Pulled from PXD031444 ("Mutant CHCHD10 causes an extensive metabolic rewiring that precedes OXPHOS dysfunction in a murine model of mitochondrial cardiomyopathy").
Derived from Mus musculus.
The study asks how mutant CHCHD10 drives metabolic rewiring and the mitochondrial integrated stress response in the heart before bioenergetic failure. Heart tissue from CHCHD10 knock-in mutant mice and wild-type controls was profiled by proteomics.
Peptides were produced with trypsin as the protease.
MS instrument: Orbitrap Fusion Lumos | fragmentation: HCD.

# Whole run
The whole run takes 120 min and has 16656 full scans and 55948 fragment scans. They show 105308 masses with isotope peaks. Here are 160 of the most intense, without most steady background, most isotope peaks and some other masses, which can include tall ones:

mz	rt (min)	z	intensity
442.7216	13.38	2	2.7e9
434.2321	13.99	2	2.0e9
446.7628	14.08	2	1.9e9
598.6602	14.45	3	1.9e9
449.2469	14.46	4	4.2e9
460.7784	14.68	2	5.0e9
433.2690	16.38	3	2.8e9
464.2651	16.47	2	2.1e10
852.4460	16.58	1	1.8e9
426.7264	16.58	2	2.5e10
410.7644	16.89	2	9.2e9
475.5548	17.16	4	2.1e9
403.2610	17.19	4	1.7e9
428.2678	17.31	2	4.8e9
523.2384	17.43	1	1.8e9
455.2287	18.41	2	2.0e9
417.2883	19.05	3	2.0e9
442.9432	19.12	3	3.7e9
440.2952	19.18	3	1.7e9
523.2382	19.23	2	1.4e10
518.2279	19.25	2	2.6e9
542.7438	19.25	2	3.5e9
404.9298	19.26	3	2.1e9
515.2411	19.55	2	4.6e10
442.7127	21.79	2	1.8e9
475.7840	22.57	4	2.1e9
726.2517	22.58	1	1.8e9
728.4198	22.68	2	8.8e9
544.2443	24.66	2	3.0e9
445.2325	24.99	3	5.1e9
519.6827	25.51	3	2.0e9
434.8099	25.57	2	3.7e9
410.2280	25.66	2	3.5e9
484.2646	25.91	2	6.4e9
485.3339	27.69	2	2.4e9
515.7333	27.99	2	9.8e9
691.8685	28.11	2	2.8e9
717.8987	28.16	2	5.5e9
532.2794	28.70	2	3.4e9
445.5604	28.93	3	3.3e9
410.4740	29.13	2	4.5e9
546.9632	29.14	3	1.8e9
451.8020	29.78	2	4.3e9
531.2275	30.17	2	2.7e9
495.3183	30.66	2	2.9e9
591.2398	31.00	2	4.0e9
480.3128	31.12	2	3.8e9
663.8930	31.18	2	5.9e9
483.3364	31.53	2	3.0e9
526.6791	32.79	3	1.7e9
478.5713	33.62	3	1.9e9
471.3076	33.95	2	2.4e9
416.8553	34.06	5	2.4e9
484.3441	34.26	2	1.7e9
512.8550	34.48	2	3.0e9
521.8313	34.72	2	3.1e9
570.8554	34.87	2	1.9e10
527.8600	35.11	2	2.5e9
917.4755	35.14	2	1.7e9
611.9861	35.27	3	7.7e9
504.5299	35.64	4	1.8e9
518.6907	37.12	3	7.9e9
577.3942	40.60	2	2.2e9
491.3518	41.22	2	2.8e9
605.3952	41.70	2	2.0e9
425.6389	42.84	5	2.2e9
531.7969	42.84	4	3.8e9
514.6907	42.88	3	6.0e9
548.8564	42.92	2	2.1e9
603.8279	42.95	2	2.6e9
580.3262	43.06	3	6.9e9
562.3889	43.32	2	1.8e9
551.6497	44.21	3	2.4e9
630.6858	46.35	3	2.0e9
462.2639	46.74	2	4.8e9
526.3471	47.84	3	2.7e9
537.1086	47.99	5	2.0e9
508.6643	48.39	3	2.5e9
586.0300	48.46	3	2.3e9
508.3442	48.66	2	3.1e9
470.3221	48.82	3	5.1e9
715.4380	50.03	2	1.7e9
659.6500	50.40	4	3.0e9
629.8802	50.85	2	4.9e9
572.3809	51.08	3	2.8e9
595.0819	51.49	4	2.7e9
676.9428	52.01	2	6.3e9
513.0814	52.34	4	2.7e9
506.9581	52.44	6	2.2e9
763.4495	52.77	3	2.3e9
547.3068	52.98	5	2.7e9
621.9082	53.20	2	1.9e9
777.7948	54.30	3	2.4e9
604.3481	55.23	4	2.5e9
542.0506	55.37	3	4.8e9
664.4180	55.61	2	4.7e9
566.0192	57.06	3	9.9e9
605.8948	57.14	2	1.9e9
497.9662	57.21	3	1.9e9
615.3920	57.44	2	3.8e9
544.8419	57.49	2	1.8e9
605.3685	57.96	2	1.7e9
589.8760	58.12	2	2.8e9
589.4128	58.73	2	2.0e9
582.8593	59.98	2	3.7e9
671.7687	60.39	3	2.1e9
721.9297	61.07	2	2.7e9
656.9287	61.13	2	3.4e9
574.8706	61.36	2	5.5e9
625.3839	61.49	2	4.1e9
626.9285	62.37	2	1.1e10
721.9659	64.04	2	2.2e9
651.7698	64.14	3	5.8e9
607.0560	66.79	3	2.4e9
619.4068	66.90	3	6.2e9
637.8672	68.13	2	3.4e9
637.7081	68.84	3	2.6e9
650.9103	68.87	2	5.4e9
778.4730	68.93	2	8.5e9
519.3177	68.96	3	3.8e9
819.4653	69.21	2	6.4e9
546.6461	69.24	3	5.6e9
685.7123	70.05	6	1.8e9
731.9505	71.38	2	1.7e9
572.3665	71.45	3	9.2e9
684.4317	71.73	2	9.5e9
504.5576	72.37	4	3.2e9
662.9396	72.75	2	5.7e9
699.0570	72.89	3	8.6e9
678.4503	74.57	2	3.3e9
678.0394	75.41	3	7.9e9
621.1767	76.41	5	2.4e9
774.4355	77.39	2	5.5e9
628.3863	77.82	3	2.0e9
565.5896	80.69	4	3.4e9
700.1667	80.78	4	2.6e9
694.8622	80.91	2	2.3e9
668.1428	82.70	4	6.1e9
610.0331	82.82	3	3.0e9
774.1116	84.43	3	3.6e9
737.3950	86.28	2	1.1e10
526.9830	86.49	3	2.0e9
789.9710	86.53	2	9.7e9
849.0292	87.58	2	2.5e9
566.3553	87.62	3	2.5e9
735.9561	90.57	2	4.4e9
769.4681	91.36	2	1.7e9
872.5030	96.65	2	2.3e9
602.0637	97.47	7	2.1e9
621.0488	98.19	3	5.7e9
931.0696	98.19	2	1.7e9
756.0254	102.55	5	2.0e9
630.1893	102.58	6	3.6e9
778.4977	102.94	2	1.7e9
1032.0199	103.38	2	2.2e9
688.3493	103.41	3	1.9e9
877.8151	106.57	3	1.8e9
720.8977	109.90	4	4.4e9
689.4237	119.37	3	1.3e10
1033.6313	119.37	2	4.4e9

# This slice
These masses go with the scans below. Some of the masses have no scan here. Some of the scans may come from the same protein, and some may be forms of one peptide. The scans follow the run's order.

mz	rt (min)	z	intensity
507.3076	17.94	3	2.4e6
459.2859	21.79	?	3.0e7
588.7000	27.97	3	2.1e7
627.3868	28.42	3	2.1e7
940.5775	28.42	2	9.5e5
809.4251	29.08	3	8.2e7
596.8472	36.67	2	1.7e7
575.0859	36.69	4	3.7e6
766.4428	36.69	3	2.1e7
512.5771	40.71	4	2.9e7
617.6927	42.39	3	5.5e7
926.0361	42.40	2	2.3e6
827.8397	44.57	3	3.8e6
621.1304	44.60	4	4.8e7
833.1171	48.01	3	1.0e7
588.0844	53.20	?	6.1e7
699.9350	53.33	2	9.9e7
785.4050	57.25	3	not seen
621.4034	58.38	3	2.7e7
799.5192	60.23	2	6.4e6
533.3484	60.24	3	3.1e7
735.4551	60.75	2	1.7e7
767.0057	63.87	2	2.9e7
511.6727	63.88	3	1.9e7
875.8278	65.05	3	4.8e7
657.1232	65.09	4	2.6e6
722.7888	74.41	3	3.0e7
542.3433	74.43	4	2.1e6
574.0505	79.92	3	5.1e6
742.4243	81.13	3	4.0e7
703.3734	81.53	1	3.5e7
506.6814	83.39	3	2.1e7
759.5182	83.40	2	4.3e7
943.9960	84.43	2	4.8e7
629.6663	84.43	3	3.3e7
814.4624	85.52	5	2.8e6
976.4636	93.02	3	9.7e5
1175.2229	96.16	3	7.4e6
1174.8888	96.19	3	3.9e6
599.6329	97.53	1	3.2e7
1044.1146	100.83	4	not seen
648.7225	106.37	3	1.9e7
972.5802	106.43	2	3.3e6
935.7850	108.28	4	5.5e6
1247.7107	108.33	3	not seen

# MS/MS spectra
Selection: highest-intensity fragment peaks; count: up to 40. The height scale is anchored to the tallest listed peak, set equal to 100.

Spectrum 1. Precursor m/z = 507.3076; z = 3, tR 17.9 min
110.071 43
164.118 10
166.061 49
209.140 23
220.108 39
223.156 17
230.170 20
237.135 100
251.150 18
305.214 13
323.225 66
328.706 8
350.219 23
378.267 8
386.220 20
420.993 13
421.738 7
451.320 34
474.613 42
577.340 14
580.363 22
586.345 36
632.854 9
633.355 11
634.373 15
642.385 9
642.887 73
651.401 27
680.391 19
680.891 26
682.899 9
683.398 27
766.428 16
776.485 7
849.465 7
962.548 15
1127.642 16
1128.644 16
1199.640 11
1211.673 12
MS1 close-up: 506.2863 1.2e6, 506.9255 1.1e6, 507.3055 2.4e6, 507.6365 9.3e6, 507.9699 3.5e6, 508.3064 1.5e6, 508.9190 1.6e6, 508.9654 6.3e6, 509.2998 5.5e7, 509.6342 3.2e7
Match: [TMTpro]-GRPEPEVK[TMTpro], 85%; another sequence or form, 15%
Protein: Titin (Ttn, A2ASS6)
Fragment assignments: cleaved tag 305.214, y1 451.320, y4 776.485

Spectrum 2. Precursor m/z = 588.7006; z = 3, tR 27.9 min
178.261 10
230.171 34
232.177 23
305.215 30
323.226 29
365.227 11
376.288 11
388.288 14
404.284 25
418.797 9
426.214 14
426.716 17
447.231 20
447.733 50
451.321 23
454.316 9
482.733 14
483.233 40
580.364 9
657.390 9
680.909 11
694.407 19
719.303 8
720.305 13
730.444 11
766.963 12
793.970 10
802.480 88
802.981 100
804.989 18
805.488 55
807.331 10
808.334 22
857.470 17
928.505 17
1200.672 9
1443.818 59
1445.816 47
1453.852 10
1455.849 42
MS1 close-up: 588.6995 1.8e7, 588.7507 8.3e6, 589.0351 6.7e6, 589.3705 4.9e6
Match: [TMTpro]-VK[TMTpro]AYNEK[TMTpro], 99%
Protein: Titin (Ttn, A2ASS6)
Fragment assignments: cleaved tag 305.215, a1 376.288, b1 404.284, b2(2+) 418.797, y1 451.321, b3(2+) 454.316, y2 580.364, b6(2+) 657.390, y6(2+) 680.909, y3 694.407, y4 857.470, y5 928.505

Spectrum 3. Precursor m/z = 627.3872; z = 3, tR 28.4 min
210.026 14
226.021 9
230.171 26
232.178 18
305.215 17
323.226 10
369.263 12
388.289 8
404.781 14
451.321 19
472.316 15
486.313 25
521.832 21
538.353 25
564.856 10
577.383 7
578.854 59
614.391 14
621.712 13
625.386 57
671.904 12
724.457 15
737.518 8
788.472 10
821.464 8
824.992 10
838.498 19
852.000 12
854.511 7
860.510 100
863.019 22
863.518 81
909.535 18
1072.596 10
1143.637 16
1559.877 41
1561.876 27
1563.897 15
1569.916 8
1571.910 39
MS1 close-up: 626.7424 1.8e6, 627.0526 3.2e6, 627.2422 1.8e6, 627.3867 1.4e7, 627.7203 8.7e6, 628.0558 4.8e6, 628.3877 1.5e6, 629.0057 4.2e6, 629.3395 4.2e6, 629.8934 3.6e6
Match: [TMTpro]-K[TMTpro]AYANVSSK[TMTpro], 99%
Protein: Titin (Ttn, A2ASS6)
Fragment assignments: cleaved tag 305.215, b1(2+) 369.263, b2(2+) 404.781, y1 451.321, b3(2+) 486.313, b4(2+) 521.832, y2 538.353, b5(2+) 578.854, parent-NH3(3+) 621.712, y3 625.386, b7(2+) 671.904, y4 724.457, b1 737.518, y5-NH3 821.464, y5 838.498, y6 909.535, y7 1072.596, y8 1143.637

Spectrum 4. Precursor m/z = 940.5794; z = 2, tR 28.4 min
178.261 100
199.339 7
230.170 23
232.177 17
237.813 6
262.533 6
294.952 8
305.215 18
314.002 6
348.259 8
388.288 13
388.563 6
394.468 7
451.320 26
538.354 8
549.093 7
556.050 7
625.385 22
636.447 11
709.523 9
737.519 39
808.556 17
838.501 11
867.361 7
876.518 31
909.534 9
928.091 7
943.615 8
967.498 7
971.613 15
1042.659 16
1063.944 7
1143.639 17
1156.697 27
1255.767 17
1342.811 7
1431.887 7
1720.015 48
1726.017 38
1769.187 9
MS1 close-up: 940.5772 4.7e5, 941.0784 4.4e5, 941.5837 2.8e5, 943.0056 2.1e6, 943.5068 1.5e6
The same neutral mass as scan 3, at another charge and at about the same time. Shared peaks include that scan's b1, y1, y2, y3, y5, y6 and y8.
Match: [TMTpro]-K[TMTpro]AYANVSSK[TMTpro], 99%
Protein: Titin (Ttn, A2ASS6)
Fragment assignments: cleaved tag 305.215, y1 451.320, y2 538.354, y3 625.385, a1 709.523, b1 737.519, b2 808.556, y5 838.501, y6 909.534, a3 943.615, b3 971.613, b4 1042.659, y8 1143.639, b5 1156.697, b6 1255.767, b7 1342.811

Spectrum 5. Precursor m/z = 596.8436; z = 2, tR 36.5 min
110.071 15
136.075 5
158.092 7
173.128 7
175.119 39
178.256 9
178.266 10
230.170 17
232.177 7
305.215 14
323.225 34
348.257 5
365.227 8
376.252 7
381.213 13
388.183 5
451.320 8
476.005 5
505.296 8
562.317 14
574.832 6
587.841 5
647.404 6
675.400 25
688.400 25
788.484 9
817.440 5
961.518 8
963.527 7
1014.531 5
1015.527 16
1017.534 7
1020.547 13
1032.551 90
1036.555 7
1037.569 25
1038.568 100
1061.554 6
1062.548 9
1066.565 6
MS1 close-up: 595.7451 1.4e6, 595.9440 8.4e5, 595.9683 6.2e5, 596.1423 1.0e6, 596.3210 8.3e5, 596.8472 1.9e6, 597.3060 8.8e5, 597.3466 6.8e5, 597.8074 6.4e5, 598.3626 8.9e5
Match: [TMTpro]-AEGILTER, 90%
Protein: Titin (Ttn, A2ASS6)
Fragment assignments: y1-NH3 158.092, y1 175.119, cleaved tag 305.215, a1 348.257, b1 376.252, y3-NH3 388.183, b2 505.296, b3 562.317, parent-H2O(2+) 587.841, a4 647.404, b4 675.400, y6 688.400, b5 788.484, y7 817.440

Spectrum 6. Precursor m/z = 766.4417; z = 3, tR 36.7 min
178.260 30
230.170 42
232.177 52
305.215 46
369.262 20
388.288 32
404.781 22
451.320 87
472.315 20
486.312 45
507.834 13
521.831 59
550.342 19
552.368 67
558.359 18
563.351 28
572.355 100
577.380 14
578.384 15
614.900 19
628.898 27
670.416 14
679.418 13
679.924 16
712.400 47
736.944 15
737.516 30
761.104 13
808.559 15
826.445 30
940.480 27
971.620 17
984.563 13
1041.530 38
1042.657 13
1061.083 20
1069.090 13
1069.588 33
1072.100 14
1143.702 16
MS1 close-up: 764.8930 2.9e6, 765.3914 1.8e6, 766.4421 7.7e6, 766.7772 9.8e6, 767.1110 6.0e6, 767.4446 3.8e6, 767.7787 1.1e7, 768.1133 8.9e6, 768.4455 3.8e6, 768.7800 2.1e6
Match: [TMTpro]-K[TMTpro]AYATITNNC[Carbamidomethyl]TK[TMTpro], 99%
Protein: Titin (Ttn, A2ASS6)
Fragment assignments: cleaved tag 305.215, b1(2+) 369.262, b2(2+) 404.781, y1 451.320, b3(2+) 486.312, b4(2+) 521.831, y2 552.368, b5-H2O(2+) 563.351, b5(2+) 572.355, b6(2+) 628.898, b7-H2O(2+) 670.416, b7(2+) 679.418, b7(2+) isotope 679.924, y3 712.400, b1 737.516, b2 808.559, y4 826.445, y5 940.480, b3 971.620, y6 1041.530, b4 1042.657, b5 1143.702

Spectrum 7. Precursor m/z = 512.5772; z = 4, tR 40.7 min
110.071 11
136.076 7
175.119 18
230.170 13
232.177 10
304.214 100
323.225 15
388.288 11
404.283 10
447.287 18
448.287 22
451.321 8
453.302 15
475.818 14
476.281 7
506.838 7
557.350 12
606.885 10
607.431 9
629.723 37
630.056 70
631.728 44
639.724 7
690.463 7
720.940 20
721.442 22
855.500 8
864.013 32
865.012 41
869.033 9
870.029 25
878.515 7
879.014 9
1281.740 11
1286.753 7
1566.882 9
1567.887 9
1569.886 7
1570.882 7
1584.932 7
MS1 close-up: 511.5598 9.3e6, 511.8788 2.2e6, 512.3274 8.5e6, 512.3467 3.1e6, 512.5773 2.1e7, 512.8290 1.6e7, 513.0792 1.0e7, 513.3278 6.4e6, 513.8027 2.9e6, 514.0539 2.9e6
Match: [TMTpro]-VK[TMTpro]NYVIDK[TMTpro]R, 99%
Protein: Titin (Ttn, A2ASS6)
Fragment assignments: immonium Y 136.076, y1 175.119, y2(2+) 304.214, b1 404.283, b3(2+) 475.818, b4(2+) 557.350, b5(2+) 606.885, b7(2+) 720.940, b7(2+) isotope 721.442

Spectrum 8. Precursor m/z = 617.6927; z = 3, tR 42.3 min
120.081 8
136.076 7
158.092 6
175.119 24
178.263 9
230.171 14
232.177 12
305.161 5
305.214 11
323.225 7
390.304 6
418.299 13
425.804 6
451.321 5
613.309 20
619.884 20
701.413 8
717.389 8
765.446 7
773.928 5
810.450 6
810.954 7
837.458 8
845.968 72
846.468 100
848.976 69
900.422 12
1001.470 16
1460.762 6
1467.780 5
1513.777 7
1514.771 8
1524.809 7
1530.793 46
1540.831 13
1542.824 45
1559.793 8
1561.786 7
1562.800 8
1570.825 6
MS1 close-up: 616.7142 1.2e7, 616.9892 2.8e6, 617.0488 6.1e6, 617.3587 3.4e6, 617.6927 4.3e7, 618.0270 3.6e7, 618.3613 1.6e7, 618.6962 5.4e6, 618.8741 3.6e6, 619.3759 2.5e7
Match: [TMTpro]-LK[TMTpro]TGTEYQFR, 99%
Protein: Titin (Ttn, A2ASS6)
Fragment assignments: immonium F 120.081, immonium Y 136.076, y1-NH3 158.092, y1 175.119, y2-NH3 305.161, cleaved tag 305.214, a1 390.304, b1 418.299, b2(2+) 425.804, y4 613.309, b6(2+) 619.884, b7(2+) 701.413, y9(2+) 717.389, b8(2+) 765.446, y7 900.422, y8 1001.470

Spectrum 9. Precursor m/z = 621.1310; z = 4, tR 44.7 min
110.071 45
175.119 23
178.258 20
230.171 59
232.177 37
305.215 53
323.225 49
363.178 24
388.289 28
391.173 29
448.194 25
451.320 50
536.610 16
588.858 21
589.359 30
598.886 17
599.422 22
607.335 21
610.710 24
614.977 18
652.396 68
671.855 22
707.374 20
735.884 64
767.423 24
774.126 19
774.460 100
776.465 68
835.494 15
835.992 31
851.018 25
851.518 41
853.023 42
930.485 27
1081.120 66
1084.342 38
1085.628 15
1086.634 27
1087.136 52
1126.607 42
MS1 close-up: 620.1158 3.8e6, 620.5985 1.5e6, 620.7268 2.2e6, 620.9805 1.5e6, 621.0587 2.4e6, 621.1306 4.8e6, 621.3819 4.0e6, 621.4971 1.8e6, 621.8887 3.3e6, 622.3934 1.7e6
Match: [TMTpro]-WK[TMTpro]K[TMTpro]PVYDGGSK[TMTpro], 99%
Protein: Titin (Ttn, A2ASS6)
Fragment assignments: cleaved tag 305.215, y1 451.320, b7(3+) 610.710, y4 652.396, y5 767.423, y6 930.485, y8 1126.607

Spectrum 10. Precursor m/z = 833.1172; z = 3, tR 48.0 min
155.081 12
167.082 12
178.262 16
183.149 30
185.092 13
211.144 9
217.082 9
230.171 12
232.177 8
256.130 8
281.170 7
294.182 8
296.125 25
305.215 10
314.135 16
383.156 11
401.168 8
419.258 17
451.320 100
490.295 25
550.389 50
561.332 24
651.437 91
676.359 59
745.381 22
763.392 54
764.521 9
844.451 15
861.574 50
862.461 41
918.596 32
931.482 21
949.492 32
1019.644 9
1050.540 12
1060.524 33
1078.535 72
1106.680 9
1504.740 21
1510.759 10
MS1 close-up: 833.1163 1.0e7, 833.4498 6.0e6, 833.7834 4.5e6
Match: [TMTpro]-NAADSVSEPSESTGPITVK[TMTpro], 99%
Protein: Titin (Ttn, A2ASS6)
Fragment assignments: internal-GP 155.081, internal-PS-H2O 167.082, internal-PI-CO 183.149, internal-PS 185.092, internal-PI 211.144, internal-SE 217.082, internal-TGP 256.130, internal-SEP-H2O 296.125, cleaved tag 305.215, internal-SEP 314.135, internal-SEPS 401.168, b1 419.258, y1 451.320, b2 490.295, y2 550.389, b3 561.332, y3 651.437, b4 676.359, b5-H2O 745.381, b5 763.392, y4 764.521, b6-H2O 844.451, y5 861.574, b6 862.461, y6 918.596, b7-H2O 931.482, b7 949.492, y7 1019.644, a8 1050.540, b8-H2O 1060.524, b8 1078.535, y8 1106.680

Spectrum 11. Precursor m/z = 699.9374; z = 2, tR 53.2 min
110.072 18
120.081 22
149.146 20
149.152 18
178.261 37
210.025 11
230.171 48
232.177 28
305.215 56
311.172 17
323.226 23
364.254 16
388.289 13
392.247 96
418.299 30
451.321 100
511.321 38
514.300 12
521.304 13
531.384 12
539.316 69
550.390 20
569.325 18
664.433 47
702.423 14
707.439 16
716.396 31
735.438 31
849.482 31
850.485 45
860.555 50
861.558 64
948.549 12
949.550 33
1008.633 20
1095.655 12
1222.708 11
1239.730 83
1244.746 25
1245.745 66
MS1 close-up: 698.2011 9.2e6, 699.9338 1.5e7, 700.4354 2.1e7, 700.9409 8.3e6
Match: [TMTpro]-SFPVNVK[TMTpro], 99%
Protein: Titin (Ttn, A2ASS6)
Fragment assignments: immonium F 120.081, cleaved tag 305.215, internal-PVN 311.172, a1 364.254, b1 392.247, y1 451.321, a2 511.321, b2-H2O 521.304, b2 539.316, y2 550.390, y3 664.433, a4 707.439, b4 735.438, b5 849.482, y5 860.555, b6 948.549

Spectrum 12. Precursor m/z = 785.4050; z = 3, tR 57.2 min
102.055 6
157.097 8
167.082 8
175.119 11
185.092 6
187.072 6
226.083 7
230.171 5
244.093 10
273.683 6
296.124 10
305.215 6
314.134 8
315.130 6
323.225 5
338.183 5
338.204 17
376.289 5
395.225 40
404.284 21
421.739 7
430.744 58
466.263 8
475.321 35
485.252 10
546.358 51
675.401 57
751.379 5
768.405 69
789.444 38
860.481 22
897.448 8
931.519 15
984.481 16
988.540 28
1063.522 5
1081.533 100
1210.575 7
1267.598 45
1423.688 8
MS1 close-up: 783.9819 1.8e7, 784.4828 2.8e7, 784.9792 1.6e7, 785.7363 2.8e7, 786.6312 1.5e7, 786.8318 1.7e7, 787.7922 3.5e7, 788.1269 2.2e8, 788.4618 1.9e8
Match: [TMTpro]-VAAENAAGVGEPSEPSVFYR, 99%
Protein: Titin (Ttn, A2ASS6)
Fragment assignments: immonium E 102.055, internal-GV 157.097, internal-PS-H2O 167.082, y1 175.119, internal-PS 185.092, internal-GE 187.072, internal-EN-H2O 226.083, internal-EN 244.093, internal-EPS-H2O 296.124, cleaved tag 305.215, internal-EPS 314.134, internal-AEN 315.130, y2 338.183, a1 376.289, b1 404.284, b2 475.321, y3 485.252, b3 546.358, b4 675.401, y6-NH3 751.379, y6 768.405, b5 789.444, b6 860.481, y7 897.448, b7 931.519, y8 984.481, b8 988.540, y9-H2O 1063.522, y9 1081.533, y10 1210.575, y11 1267.598, y13 1423.688

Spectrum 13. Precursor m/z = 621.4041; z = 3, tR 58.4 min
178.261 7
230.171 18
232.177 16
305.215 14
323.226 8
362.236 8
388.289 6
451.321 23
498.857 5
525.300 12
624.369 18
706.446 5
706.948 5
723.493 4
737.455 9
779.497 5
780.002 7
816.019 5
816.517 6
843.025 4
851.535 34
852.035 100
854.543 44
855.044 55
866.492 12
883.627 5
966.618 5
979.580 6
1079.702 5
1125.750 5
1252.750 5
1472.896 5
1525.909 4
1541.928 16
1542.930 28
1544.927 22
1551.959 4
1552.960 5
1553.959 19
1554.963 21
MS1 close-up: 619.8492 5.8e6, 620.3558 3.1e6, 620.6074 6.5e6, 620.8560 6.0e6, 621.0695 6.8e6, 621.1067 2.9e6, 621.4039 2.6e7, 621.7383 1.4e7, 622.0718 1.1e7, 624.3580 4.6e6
Match: [TMTpro]-GYVIELK[TMTpro]K[TMTpro], 99%
Protein: Titin (Ttn, A2ASS6)
Fragment assignments: cleaved tag 305.215, b1 362.236, y1 451.321, y3(2+) 498.857, b2 525.300, b3 624.369, b7(2+) 706.446, b7(2+) isotope 706.948, b4 737.455, b5 866.492, y2 883.627, b6 979.580, y4 1125.750

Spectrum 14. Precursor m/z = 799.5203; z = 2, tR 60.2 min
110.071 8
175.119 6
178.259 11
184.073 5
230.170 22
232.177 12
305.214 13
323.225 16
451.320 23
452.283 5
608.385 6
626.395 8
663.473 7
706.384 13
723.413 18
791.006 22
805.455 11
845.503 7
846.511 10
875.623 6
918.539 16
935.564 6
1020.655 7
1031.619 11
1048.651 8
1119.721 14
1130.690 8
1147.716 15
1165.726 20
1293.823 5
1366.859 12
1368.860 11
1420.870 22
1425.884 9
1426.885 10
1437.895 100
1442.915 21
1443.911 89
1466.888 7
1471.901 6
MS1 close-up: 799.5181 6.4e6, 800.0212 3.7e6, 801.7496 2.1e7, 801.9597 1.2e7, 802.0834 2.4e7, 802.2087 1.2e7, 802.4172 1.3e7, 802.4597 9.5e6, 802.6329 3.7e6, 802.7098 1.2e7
Match: [TMTpro]-FRDVIIVK[TMTpro], 99%
Protein: Titin (Ttn, A2ASS6)
Fragment assignments: cleaved tag 305.214, y1 451.320, b1 452.283, b2 608.385, y3 663.473, b3-NH3 706.384, b3 723.413, parent-NH3(2+) 791.006, b4-NH3 805.455, y5 875.623, b5-NH3 918.539, b5 935.564, a6 1020.655, b6-NH3 1031.619, b6 1048.651, a7 1119.721, b7-NH3 1130.690, b7 1147.716

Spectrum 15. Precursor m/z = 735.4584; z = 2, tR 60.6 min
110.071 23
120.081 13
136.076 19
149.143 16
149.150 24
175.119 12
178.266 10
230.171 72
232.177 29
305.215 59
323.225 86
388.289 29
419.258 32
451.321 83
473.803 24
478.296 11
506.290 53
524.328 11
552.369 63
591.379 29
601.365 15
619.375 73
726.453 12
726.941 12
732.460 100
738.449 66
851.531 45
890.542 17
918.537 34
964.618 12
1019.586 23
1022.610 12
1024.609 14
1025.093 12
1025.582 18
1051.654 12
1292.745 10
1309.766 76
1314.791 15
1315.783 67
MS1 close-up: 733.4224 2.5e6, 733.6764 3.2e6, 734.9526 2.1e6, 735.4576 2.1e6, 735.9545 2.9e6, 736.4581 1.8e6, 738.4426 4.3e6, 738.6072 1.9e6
Match: [TMTpro]-NSILWTK[TMTpro], 90%
Protein: Titin (Ttn, A2ASS6)
Fragment assignments: cleaved tag 305.215, b1 419.258, y1 451.321, y5-H2O(2+) 473.803, a2 478.296, b2 506.290, y2 552.369, a3 591.379, b3-H2O 601.365, b3 619.375, parent-H2O(2+) 726.453, parent-NH3(2+) 726.941, b4 732.460, y3 738.449, y4 851.531, a5 890.542, b5 918.537, y5 964.618, b6 1019.586, y6 1051.654

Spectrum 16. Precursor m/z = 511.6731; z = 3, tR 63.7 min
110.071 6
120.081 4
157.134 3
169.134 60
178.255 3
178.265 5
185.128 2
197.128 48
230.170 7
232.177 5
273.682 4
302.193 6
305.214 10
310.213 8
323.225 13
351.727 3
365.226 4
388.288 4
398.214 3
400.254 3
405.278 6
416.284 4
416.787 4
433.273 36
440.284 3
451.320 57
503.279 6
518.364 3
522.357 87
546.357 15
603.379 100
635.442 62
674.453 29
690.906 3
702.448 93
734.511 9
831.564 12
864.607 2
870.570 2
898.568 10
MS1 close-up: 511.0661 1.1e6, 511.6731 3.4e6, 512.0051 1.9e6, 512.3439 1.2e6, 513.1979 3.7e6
Match: [TMTpro]-QLGVPVIAK[TMTpro], 99%
Protein: Titin (Ttn, A2ASS6)
Fragment assignments: internal-IA-CO 157.134, internal-VP-CO 169.134, internal-IA 185.128, internal-VP 197.128, cleaved tag 305.214, internal-PVI 310.213, a1 405.278, y5(2+) 416.284, y5(2+) isotope 416.787, b1 433.273, y1 451.320, a2 518.364, y2 522.357, b2 546.357, b3 603.379, y3 635.442, a4 674.453, b4 702.448, y4 734.511, y5 831.564, a6 870.570, b6 898.568

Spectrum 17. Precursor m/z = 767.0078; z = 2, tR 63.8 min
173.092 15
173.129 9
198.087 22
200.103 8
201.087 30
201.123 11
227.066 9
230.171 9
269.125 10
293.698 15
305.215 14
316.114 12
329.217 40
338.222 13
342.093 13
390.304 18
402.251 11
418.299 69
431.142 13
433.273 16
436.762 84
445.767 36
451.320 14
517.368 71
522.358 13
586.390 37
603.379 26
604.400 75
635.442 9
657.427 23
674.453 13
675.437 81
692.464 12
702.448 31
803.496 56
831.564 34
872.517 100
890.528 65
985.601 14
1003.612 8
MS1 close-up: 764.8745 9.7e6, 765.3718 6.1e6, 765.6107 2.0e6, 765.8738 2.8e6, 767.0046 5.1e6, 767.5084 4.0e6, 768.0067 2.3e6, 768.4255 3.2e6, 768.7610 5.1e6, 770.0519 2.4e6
Same neutral mass as scan 16, at another charge and at about the same time. Shared peaks include that scan's b1, b3, b4, y1, y2, y3 and y5.
Match: [TMTpro]-QLGVPVIAK[TMTpro], 90%
Protein: Titin (Ttn, A2ASS6)
Fragment assignments: cleaved tag 305.215, b1 433.273, y1 451.320, y2 522.358, b3 603.379, y3 635.442, a4 674.453, b4 702.448, y5 831.564

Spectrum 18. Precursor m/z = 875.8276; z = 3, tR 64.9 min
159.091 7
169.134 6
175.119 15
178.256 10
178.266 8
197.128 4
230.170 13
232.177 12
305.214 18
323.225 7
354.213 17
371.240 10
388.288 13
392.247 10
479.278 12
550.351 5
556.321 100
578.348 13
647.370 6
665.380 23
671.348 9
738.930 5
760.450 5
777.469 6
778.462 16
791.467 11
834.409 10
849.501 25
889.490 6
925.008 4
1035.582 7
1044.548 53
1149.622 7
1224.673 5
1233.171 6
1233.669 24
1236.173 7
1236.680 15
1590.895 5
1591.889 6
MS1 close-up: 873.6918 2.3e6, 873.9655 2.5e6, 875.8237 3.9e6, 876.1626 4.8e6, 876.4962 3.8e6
Match: [TMTpro]-SSVSLAWNK[TMTpro]PIYDGGAPVR, 99%
Protein: Titin (Ttn, A2ASS6)
Fragment assignments: immonium W 159.091, internal-PV-CO 169.134, y1 175.119, internal-PV 197.128, cleaved tag 305.214, y3-NH3 354.213, y3 371.240, b1 392.247, b2 479.278, a3 550.351, y6 556.321, b3 578.348, b4-H2O 647.370, b4 665.380, y7 671.348, y11(2+) 738.930, b5-H2O 760.450, b5 778.462, b9(2+) 791.467, y8 834.409, b6 849.501, b7 1035.582, y10 1044.548, b8 1149.622, y12 1590.895, y12 isotope 1591.889

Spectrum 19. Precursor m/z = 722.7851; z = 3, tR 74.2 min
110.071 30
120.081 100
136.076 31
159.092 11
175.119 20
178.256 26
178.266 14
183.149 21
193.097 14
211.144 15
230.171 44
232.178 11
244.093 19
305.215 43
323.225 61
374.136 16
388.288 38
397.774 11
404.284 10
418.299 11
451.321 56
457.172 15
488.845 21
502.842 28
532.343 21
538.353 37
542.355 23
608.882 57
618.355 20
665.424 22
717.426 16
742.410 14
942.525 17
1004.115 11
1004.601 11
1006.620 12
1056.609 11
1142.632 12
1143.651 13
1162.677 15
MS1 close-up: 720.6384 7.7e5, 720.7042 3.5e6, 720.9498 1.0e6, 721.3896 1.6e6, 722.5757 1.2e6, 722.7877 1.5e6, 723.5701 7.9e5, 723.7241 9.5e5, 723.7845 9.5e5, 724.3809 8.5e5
Match: [TMTpro]-GK[TMTpro]PIPDIIWSK[TMTpro], 99%
Protein: Titin (Ttn, A2ASS6)
Fragment assignments: immonium W 159.092, cleaved tag 305.215, b2(2+) 397.774, y1 451.321, b4(2+) 502.842, y2 538.353, b6(2+) 608.882, b7(2+) 665.424, y7 1162.677

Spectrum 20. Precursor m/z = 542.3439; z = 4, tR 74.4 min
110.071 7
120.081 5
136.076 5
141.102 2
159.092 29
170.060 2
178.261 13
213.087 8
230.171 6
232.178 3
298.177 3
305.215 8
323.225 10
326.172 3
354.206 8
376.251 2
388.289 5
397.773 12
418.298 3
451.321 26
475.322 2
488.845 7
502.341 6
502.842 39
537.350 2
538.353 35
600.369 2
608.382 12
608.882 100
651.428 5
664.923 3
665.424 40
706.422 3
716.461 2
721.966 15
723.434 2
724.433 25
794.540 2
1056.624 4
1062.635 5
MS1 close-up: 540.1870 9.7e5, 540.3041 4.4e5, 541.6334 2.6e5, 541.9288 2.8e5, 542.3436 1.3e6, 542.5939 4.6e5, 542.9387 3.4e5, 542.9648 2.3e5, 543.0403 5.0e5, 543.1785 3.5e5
The same neutral mass as scan 19, in a different charge state and at about the same time. Recurring here: that scan's b2(2+), b4(2+), b6(2+), b7(2+), y1 and y2.
Match: [TMTpro]-GK[TMTpro]PIPDIIWSK[TMTpro], 99%
Protein: Titin (Ttn, A2ASS6)
Fragment assignments: immonium W 159.092, internal-PD 213.087, cleaved tag 305.215, internal-IPD 326.172, y3-NH3(2+) 354.206, b2(2+) 397.773, y1 451.321, b4(2+) 502.842, y2 538.353, b6-NH3(2+) 600.369, b6(2+) 608.882, b7(2+) 665.424, y3-H2O 706.422, b8(2+) 721.966, y3 724.433, b2 794.540

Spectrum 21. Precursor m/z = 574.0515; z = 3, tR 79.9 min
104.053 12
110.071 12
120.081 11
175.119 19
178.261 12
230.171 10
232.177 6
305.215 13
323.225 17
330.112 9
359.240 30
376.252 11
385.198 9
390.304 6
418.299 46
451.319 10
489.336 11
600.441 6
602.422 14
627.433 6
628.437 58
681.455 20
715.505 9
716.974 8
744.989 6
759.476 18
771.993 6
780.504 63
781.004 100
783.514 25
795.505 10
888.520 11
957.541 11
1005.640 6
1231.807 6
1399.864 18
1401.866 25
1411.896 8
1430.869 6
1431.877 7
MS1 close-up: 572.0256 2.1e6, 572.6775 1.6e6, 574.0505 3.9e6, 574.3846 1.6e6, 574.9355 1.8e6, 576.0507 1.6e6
Match: [TMTpro]-ALLIVK[TMTpro]DAIR, 99%
Protein: Titin (Ttn, A2ASS6)
Fragment assignments: y1 175.119, cleaved tag 305.215, y3 359.240, b1 376.252, b2 489.336, b3 602.422, b7(2+) 681.455, b4 715.505, b8(2+) 716.974, y6 1005.640, y8 1231.807

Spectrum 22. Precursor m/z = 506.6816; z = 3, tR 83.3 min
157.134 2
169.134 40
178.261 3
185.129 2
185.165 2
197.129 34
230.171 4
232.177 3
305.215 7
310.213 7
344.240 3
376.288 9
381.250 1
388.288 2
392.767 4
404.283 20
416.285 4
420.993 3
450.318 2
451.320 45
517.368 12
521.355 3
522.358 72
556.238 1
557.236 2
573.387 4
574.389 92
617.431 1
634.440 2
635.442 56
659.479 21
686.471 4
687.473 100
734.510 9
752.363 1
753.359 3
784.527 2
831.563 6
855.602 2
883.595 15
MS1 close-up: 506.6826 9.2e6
Match: [TMTpro]-VLGIPVIAK[TMTpro], 99%
Protein: Titin (Ttn, A2ASS6)
Fragment assignments: internal-IA-CO 157.134, internal-PV-CO 169.134, internal-IA 185.129, internal-PV 197.129, cleaved tag 305.215, internal-IPV 310.213, a1 376.288, internal-LGIP 381.250, b1 404.283, y5(2+) 416.285, y1 451.320, b2 517.368, y2 522.358, b3 574.389, y3-H2O 617.431, y3 635.442, a4 659.479, b4 687.473, y4 734.510, b5 784.527, y5 831.563, a6 855.602, b6 883.595

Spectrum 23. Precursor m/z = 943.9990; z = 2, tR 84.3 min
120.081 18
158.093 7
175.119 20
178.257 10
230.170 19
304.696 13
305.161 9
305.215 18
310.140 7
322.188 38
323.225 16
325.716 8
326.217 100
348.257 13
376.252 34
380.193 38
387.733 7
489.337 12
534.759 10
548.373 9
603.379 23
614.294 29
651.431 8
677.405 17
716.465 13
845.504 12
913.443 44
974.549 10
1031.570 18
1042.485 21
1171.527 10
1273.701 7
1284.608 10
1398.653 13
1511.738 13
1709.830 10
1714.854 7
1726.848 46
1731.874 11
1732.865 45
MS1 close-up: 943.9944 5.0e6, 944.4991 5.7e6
Match: [TMTpro]-ALNLEEGIEYEFR, 99%
Protein: Titin (Ttn, A2ASS6)
Fragment assignments: immonium F 120.081, y1-NH3 158.093, y1 175.119, y2-NH3 305.161, cleaved tag 305.215, y2 322.188, a1 348.257, b1 376.252, b2 489.337, b3 603.379, y4 614.294, b4 716.465, b5 845.504, y7 913.443, b6 974.549, b7 1031.570, y8 1042.485, y9 1171.527, b9 1273.701, y10 1284.608, y11 1398.653, y12 1511.738

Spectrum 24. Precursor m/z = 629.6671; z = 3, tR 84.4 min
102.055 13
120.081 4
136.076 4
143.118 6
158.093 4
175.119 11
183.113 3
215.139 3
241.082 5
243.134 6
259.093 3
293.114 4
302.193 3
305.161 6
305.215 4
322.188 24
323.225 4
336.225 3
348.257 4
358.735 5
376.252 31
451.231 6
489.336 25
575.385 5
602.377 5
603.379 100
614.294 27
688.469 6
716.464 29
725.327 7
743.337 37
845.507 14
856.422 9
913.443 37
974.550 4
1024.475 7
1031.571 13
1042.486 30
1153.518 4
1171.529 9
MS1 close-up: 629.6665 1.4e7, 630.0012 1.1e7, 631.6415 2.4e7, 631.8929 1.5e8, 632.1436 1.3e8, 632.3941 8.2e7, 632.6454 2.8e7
The same neutral mass as scan 23, at another charge and at about the same time. Recurring here: that scan's b6, b7, y1, y2, y4, y7, y8 and y9.
Match: [TMTpro]-ALNLEEGIEYEFR, 99%
Protein: Titin (Ttn, A2ASS6)
Fragment assignments: immonium E 102.055, immonium F 120.081, immonium Y 136.076, y1-NH3 158.093, y1 175.119, internal-LE-CO 215.139, internal-EE-H2O 241.082, internal-LE 243.134, internal-EE 259.093, internal-EY 293.114, y2-NH3 305.161, cleaved tag 305.215, y2 322.188, a1 348.257, b1 376.252, y3 451.231, b2 489.336, a3 575.385, b3 603.379, y4 614.294, a4 688.469, b4 716.464, y5-H2O 725.327, y5 743.337, b5 845.507, y6 856.422, y7 913.443, b6 974.550, y8-H2O 1024.475, b7 1031.571, y8 1042.486, y9-H2O 1153.518, y9 1171.529

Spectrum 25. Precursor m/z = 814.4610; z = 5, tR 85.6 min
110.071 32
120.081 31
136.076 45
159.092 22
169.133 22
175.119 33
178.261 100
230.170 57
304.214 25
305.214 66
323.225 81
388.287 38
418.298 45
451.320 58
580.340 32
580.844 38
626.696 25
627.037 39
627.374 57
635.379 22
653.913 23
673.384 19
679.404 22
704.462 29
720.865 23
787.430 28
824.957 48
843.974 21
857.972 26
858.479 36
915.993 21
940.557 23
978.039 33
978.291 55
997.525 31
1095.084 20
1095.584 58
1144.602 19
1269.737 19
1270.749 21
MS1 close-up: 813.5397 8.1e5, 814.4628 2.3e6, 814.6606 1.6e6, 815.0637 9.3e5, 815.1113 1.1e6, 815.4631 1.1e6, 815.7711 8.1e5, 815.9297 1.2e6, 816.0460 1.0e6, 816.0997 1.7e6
Match: [TMTpro]-RNEITLQWTK[TMTpro]PVYDGGSMITGYIVEK[TMTpro]R with an M+1 precursor, 70%; another sequence or form, 30%
Protein: Titin (Ttn, A2ASS6), if the peptide is right
Fragment assignments: immonium Y 136.076, immonium W 159.092, y1 175.119, y2(2+) 304.214, cleaved tag 305.214, b7(2+) 580.340, b7(2+) isotope 580.844, b10(3+) 627.037, b10(3+) isotope 627.374, y8(2+) 635.379, b8(2+) 673.384, y13(2+) 857.972, y13(2+) isotope 858.479, y17(2+) 1095.084, y17(2+) isotope 1095.584, y8 1269.737, y8 isotope 1270.749

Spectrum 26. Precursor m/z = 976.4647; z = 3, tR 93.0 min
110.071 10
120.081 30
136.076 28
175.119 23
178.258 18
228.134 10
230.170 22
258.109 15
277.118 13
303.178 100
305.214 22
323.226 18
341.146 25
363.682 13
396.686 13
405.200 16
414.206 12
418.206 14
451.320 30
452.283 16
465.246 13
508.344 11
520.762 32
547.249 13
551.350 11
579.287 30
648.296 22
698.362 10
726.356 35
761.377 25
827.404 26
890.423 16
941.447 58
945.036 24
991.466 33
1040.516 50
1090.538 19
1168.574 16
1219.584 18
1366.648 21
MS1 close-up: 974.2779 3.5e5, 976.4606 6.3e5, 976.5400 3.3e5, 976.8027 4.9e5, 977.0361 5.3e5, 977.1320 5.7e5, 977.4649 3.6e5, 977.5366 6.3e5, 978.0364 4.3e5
Match: [TMTpro]-C[Carbamidomethyl]NFTNVQETYFEVTELTEDQR, 99%
Protein: Titin (Ttn, A2ASS6)
Fragment assignments: immonium F 120.081, immonium Y 136.076, y1 175.119, internal-VQ 228.134, internal-QE 258.109, internal-FE 277.118, y2 303.178, cleaved tag 305.214, y3 418.206, b1 465.246, y4 547.249, b2 579.287, y5 648.296, a3 698.362, b3 726.356, y6 761.377, b4 827.404, y7 890.423, b5 941.447, y8 991.466, b6 1040.516, y9 1090.538, b7 1168.574, y10 1219.584, y11 1366.648

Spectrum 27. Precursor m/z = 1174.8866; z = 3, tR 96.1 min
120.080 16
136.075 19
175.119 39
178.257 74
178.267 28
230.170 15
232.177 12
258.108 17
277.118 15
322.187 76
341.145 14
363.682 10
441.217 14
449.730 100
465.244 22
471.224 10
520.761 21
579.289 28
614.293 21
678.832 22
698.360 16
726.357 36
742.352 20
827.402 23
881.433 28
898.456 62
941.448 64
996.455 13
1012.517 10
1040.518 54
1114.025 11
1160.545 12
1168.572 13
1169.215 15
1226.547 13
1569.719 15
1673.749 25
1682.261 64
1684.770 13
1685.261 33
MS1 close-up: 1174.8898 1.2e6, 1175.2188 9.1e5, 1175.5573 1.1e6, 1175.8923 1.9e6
Relative to scan 26, the neutral mass is about 595.27 Da heavier. Shared peaks include scan 26's b1, b2, b3, b4, b5, b6, b7 and y1. Moved by the same mass: that scan's y2 to 898.456 (y6 here).
Match: [TMTpro]-C[Carbamidomethyl]NFTNVQETYFEVTELTEDQRYEFR, 99%
Protein: Titin (Ttn, A2ASS6)
Fragment assignments: immonium F 120.080, immonium Y 136.075, y1 175.119, internal-QE 258.108, internal-FE 277.118, y2 322.187, y6-NH3(2+) 441.217, y6(2+) 449.730, b1 465.244, b2 579.289, y4 614.293, y10(2+) 678.832, a3 698.360, b3 726.357, b4 827.402, y6-NH3 881.433, y6 898.456, b5 941.448, y7-NH3 996.455, a6 1012.517, b6 1040.518, b7 1168.572, parent-NH3(3+) 1169.215, y9-NH3 1226.547, y12-NH3 1569.719

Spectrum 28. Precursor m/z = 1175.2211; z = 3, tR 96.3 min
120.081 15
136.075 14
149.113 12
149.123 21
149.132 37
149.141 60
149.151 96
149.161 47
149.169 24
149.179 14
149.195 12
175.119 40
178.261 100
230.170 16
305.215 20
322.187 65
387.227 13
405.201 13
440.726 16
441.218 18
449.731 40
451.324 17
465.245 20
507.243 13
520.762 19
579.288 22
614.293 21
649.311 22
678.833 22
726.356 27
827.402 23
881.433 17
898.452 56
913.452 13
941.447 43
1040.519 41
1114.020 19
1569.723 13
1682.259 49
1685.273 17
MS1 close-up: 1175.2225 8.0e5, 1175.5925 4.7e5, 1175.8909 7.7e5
Match: [TMTpro]-C[Carbamidomethyl]NFTNVQETYFEVTELTEDQRYEFR with an M+1 precursor, 99%
Protein: Titin (Ttn, A2ASS6)
Fragment assignments: immonium F 120.081, immonium Y 136.075, y1 175.119, cleaved tag 305.215, y2 322.187, y6-H2O(2+) 440.726, y6-NH3(2+) 441.218, y6(2+) 449.731, b1 465.245, y7(2+) 507.243, b2 579.288, y4 614.293, y10(2+) 678.833, b3 726.356, b4 827.402, y6-NH3 881.433, y6 898.452, a5 913.452, b5 941.447, b6 1040.519, y12-NH3 1569.723

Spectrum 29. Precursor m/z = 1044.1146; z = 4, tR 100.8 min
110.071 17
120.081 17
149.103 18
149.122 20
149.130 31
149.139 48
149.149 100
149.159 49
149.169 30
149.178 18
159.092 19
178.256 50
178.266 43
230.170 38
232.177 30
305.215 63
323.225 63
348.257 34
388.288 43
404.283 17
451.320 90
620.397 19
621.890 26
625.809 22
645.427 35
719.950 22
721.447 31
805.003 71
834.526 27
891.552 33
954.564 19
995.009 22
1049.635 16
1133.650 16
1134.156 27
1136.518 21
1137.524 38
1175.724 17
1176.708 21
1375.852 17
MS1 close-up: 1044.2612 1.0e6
Match: [TMTpro]-TTITIGWVK[TMTpro]PLFDGGAPITGYTVEYK[TMTpro]K[TMTpro] with an M+1 precursor, 90%
Protein: Titin (Ttn, A2ASS6)
Fragment assignments: immonium F 120.081, immonium W 159.092, cleaved tag 305.215, y1 451.320, b3 620.397, b4 721.447, b9(2+) 805.003, b5 834.526, b6 891.552, b16(2+) 1133.650, b16(2+) isotope 1134.156, y4 1175.724, b8 1176.708, y6 1375.852

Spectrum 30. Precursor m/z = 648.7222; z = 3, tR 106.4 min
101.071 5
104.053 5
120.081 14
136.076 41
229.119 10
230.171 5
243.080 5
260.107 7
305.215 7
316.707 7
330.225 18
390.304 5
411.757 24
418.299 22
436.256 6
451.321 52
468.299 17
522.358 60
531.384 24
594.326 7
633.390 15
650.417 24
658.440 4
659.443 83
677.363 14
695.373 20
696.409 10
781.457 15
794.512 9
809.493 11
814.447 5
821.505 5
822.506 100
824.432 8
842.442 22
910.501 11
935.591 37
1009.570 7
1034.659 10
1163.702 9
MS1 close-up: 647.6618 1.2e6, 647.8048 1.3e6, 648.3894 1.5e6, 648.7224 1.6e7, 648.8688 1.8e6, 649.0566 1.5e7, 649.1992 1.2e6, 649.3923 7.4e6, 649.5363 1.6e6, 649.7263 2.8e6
Match: [TMTpro]-IIQYIVEMQAK[TMTpro], 99%
Protein: Titin (Ttn, A2ASS6)
Fragment assignments: immonium Q 101.071, immonium M 104.053, immonium Y 136.076, internal-VE 229.119, internal-MQ 260.107, cleaved tag 305.215, a1 390.304, b1 418.299, y1 451.321, y2 522.358, b2 531.384, y3-NH3 633.390, y3 650.417, b3 659.443, y4 781.457, a4 794.512, b4 822.506, y5 910.501, b5 935.591, y6 1009.570, b6 1034.659, b7 1163.702

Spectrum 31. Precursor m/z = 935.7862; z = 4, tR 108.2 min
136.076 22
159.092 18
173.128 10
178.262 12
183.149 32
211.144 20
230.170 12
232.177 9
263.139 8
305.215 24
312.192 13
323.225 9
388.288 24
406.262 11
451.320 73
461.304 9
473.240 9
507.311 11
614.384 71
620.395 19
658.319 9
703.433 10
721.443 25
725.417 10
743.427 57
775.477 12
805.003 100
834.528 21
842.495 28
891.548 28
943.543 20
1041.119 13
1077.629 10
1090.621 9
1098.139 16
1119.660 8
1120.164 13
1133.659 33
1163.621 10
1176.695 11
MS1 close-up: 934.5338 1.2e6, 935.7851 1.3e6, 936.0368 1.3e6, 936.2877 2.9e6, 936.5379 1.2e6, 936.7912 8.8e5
Match: [TMTpro]-TTITIGWVK[TMTpro]PLFDGGAPITGYTVEYK[TMTpro], 99%
Protein: Titin (Ttn, A2ASS6)
Fragment assignments: immonium Y 136.076, immonium W 159.092, internal-PL-CO 183.149, internal-PL 211.144, cleaved tag 305.215, internal-PIT 312.192, b1 406.262, y1 451.320, internal-PLFD 473.240, b2 507.311, y2 614.384, b3 620.395, b4-H2O 703.433, b4 721.443, y3-H2O 725.417, y3 743.427, internal-GWVK[TMTpro] 775.477, b9(2+) 805.003, b5 834.528, y4 842.495, b6 891.548, y5 943.543, b13(2+) 1041.119, b7 1077.629, b15(2+) 1098.139, b16(2+) 1133.659, y7 1163.621, b8 1176.695

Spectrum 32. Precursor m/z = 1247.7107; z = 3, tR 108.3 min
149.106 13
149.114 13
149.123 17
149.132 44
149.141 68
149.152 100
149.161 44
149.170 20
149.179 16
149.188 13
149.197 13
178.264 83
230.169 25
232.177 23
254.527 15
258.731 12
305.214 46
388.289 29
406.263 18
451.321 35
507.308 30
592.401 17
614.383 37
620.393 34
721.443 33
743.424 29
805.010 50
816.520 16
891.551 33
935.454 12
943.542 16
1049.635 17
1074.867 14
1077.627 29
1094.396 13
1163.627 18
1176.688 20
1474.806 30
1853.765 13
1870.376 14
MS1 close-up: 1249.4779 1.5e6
Match: [TMTpro]-TTITIGWVK[TMTpro]PLFDGGAPITGYTVEYK[TMTpro] with an M+1 precursor, 99%
Protein: Titin (Ttn, A2ASS6)
Fragment assignments: cleaved tag 305.214, b1 406.263, y1 451.321, b2 507.308, a3 592.401, y2 614.383, b3 620.393, b4 721.443, y3 743.424, b9(2+) 805.010, b5-H2O 816.520, b6 891.551, y5 943.542, a7 1049.635, b7 1077.627, y7 1163.627, b8 1176.688, y10 1474.806

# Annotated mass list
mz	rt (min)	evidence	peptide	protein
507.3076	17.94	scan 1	[TMTpro]-GRPEPEVK[TMTpro]	Ttn
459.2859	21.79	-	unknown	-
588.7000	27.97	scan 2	[TMTpro]-VK[TMTpro]AYNEK[TMTpro]	Ttn
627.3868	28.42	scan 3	[TMTpro]-K[TMTpro]AYANVSSK[TMTpro]	Ttn
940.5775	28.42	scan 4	[TMTpro]-K[TMTpro]AYANVSSK[TMTpro]	Ttn
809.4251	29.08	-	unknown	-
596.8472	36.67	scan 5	[TMTpro]-AEGILTER	Ttn
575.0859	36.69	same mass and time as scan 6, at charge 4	[TMTpro]-K[TMTpro]AYATITNNC[Carbamidomethyl]TK[TMTpro]	Ttn
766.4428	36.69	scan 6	[TMTpro]-K[TMTpro]AYATITNNC[Carbamidomethyl]TK[TMTpro]	Ttn
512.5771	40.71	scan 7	[TMTpro]-VK[TMTpro]NYVIDK[TMTpro]R	Ttn
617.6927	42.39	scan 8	[TMTpro]-LK[TMTpro]TGTEYQFR	Ttn
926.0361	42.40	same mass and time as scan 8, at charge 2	[TMTpro]-LK[TMTpro]TGTEYQFR	Ttn
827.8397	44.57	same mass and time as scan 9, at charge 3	[TMTpro]-WK[TMTpro]K[TMTpro]PVYDGGSK[TMTpro]	Ttn
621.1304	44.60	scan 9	[TMTpro]-WK[TMTpro]K[TMTpro]PVYDGGSK[TMTpro]	Ttn
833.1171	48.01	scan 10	[TMTpro]-NAADSVSEPSESTGPITVK[TMTpro]	Ttn
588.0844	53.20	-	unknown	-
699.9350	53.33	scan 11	[TMTpro]-SFPVNVK[TMTpro]	Ttn
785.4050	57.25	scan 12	[TMTpro]-VAAENAAGVGEPSEPSVFYR	Ttn
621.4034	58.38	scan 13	[TMTpro]-GYVIELK[TMTpro]K[TMTpro]	Ttn
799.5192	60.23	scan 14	[TMTpro]-FRDVIIVK[TMTpro]	Ttn
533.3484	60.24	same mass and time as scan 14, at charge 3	[TMTpro]-FRDVIIVK[TMTpro]	Ttn
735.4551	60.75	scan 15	[TMTpro]-NSILWTK[TMTpro]	Ttn
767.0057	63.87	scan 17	[TMTpro]-QLGVPVIAK[TMTpro]	Ttn
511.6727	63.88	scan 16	[TMTpro]-QLGVPVIAK[TMTpro]	Ttn
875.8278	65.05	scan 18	[TMTpro]-SSVSLAWNK[TMTpro]PIYDGGAPVR	Ttn
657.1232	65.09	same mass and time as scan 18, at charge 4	[TMTpro]-SSVSLAWNK[TMTpro]PIYDGGAPVR	Ttn
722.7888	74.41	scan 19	[TMTpro]-GK[TMTpro]PIPDIIWSK[TMTpro]	Ttn
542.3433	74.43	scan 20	[TMTpro]-GK[TMTpro]PIPDIIWSK[TMTpro]	Ttn
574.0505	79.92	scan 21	[TMTpro]-ALLIVK[TMTpro]DAIR	Ttn
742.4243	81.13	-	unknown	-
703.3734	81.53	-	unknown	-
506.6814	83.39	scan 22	[TMTpro]-VLGIPVIAK[TMTpro]	Ttn
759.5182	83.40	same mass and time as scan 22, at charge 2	[TMTpro]-VLGIPVIAK[TMTpro]	Ttn
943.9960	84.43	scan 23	[TMTpro]-ALNLEEGIEYEFR	Ttn
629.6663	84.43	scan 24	[TMTpro]-ALNLEEGIEYEFR	Ttn
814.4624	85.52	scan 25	[TMTpro]-RNEITLQWTK[TMTpro]PVYDGGSMITGYIVEK[TMTpro]R with an M+1 precursor (uncertain)	Ttn, if the peptide is right
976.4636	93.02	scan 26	[TMTpro]-C[Carbamidomethyl]NFTNVQETYFEVTELTEDQR	Ttn
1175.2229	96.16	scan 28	[TMTpro]-C[Carbamidomethyl]NFTNVQETYFEVTELTEDQRYEFR with an M+1 precursor	Ttn
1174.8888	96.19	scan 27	[TMTpro]-C[Carbamidomethyl]NFTNVQETYFEVTELTEDQRYEFR	Ttn
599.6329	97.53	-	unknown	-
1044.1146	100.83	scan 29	[TMTpro]-TTITIGWVK[TMTpro]PLFDGGAPITGYTVEYK[TMTpro]K[TMTpro] with an M+1 precursor	Ttn
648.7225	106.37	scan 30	[TMTpro]-IIQYIVEMQAK[TMTpro]	Ttn
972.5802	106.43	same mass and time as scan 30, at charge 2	[TMTpro]-IIQYIVEMQAK[TMTpro]	Ttn
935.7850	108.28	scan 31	[TMTpro]-TTITIGWVK[TMTpro]PLFDGGAPITGYTVEYK[TMTpro]	Ttn
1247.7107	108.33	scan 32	[TMTpro]-TTITIGWVK[TMTpro]PLFDGGAPITGYTVEYK[TMTpro] with an M+1 precursor	Ttn

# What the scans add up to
- Scans 1, 2, 3, 4, 5, 6, 7, 8, 9, 10, 11, 12, 13, 14, 15, 16, 17, 18, 19, 20, 21, 22, 23, 24, 26, 27, 28, 29, 30, 31 and 32: 25 peptides of Titin (Ttn, A2ASS6). These scans cover residues 24951-24961, 25176-25185, 25254-25260, 25273-25285, 25470-25479, 25497-25503, 25936-25944, 25949-25957, 26074-26080, 26087-26095, 26412-26422, 26522-26532, 26765-26784, 26806-26832, 26922-26929, 26933-26940, 27032-27043, 27170-27178, 27523-27547, 27552-27570, 27584-27591 and 27887-27913 of its 35213 residues. Scan 25 may belong here too.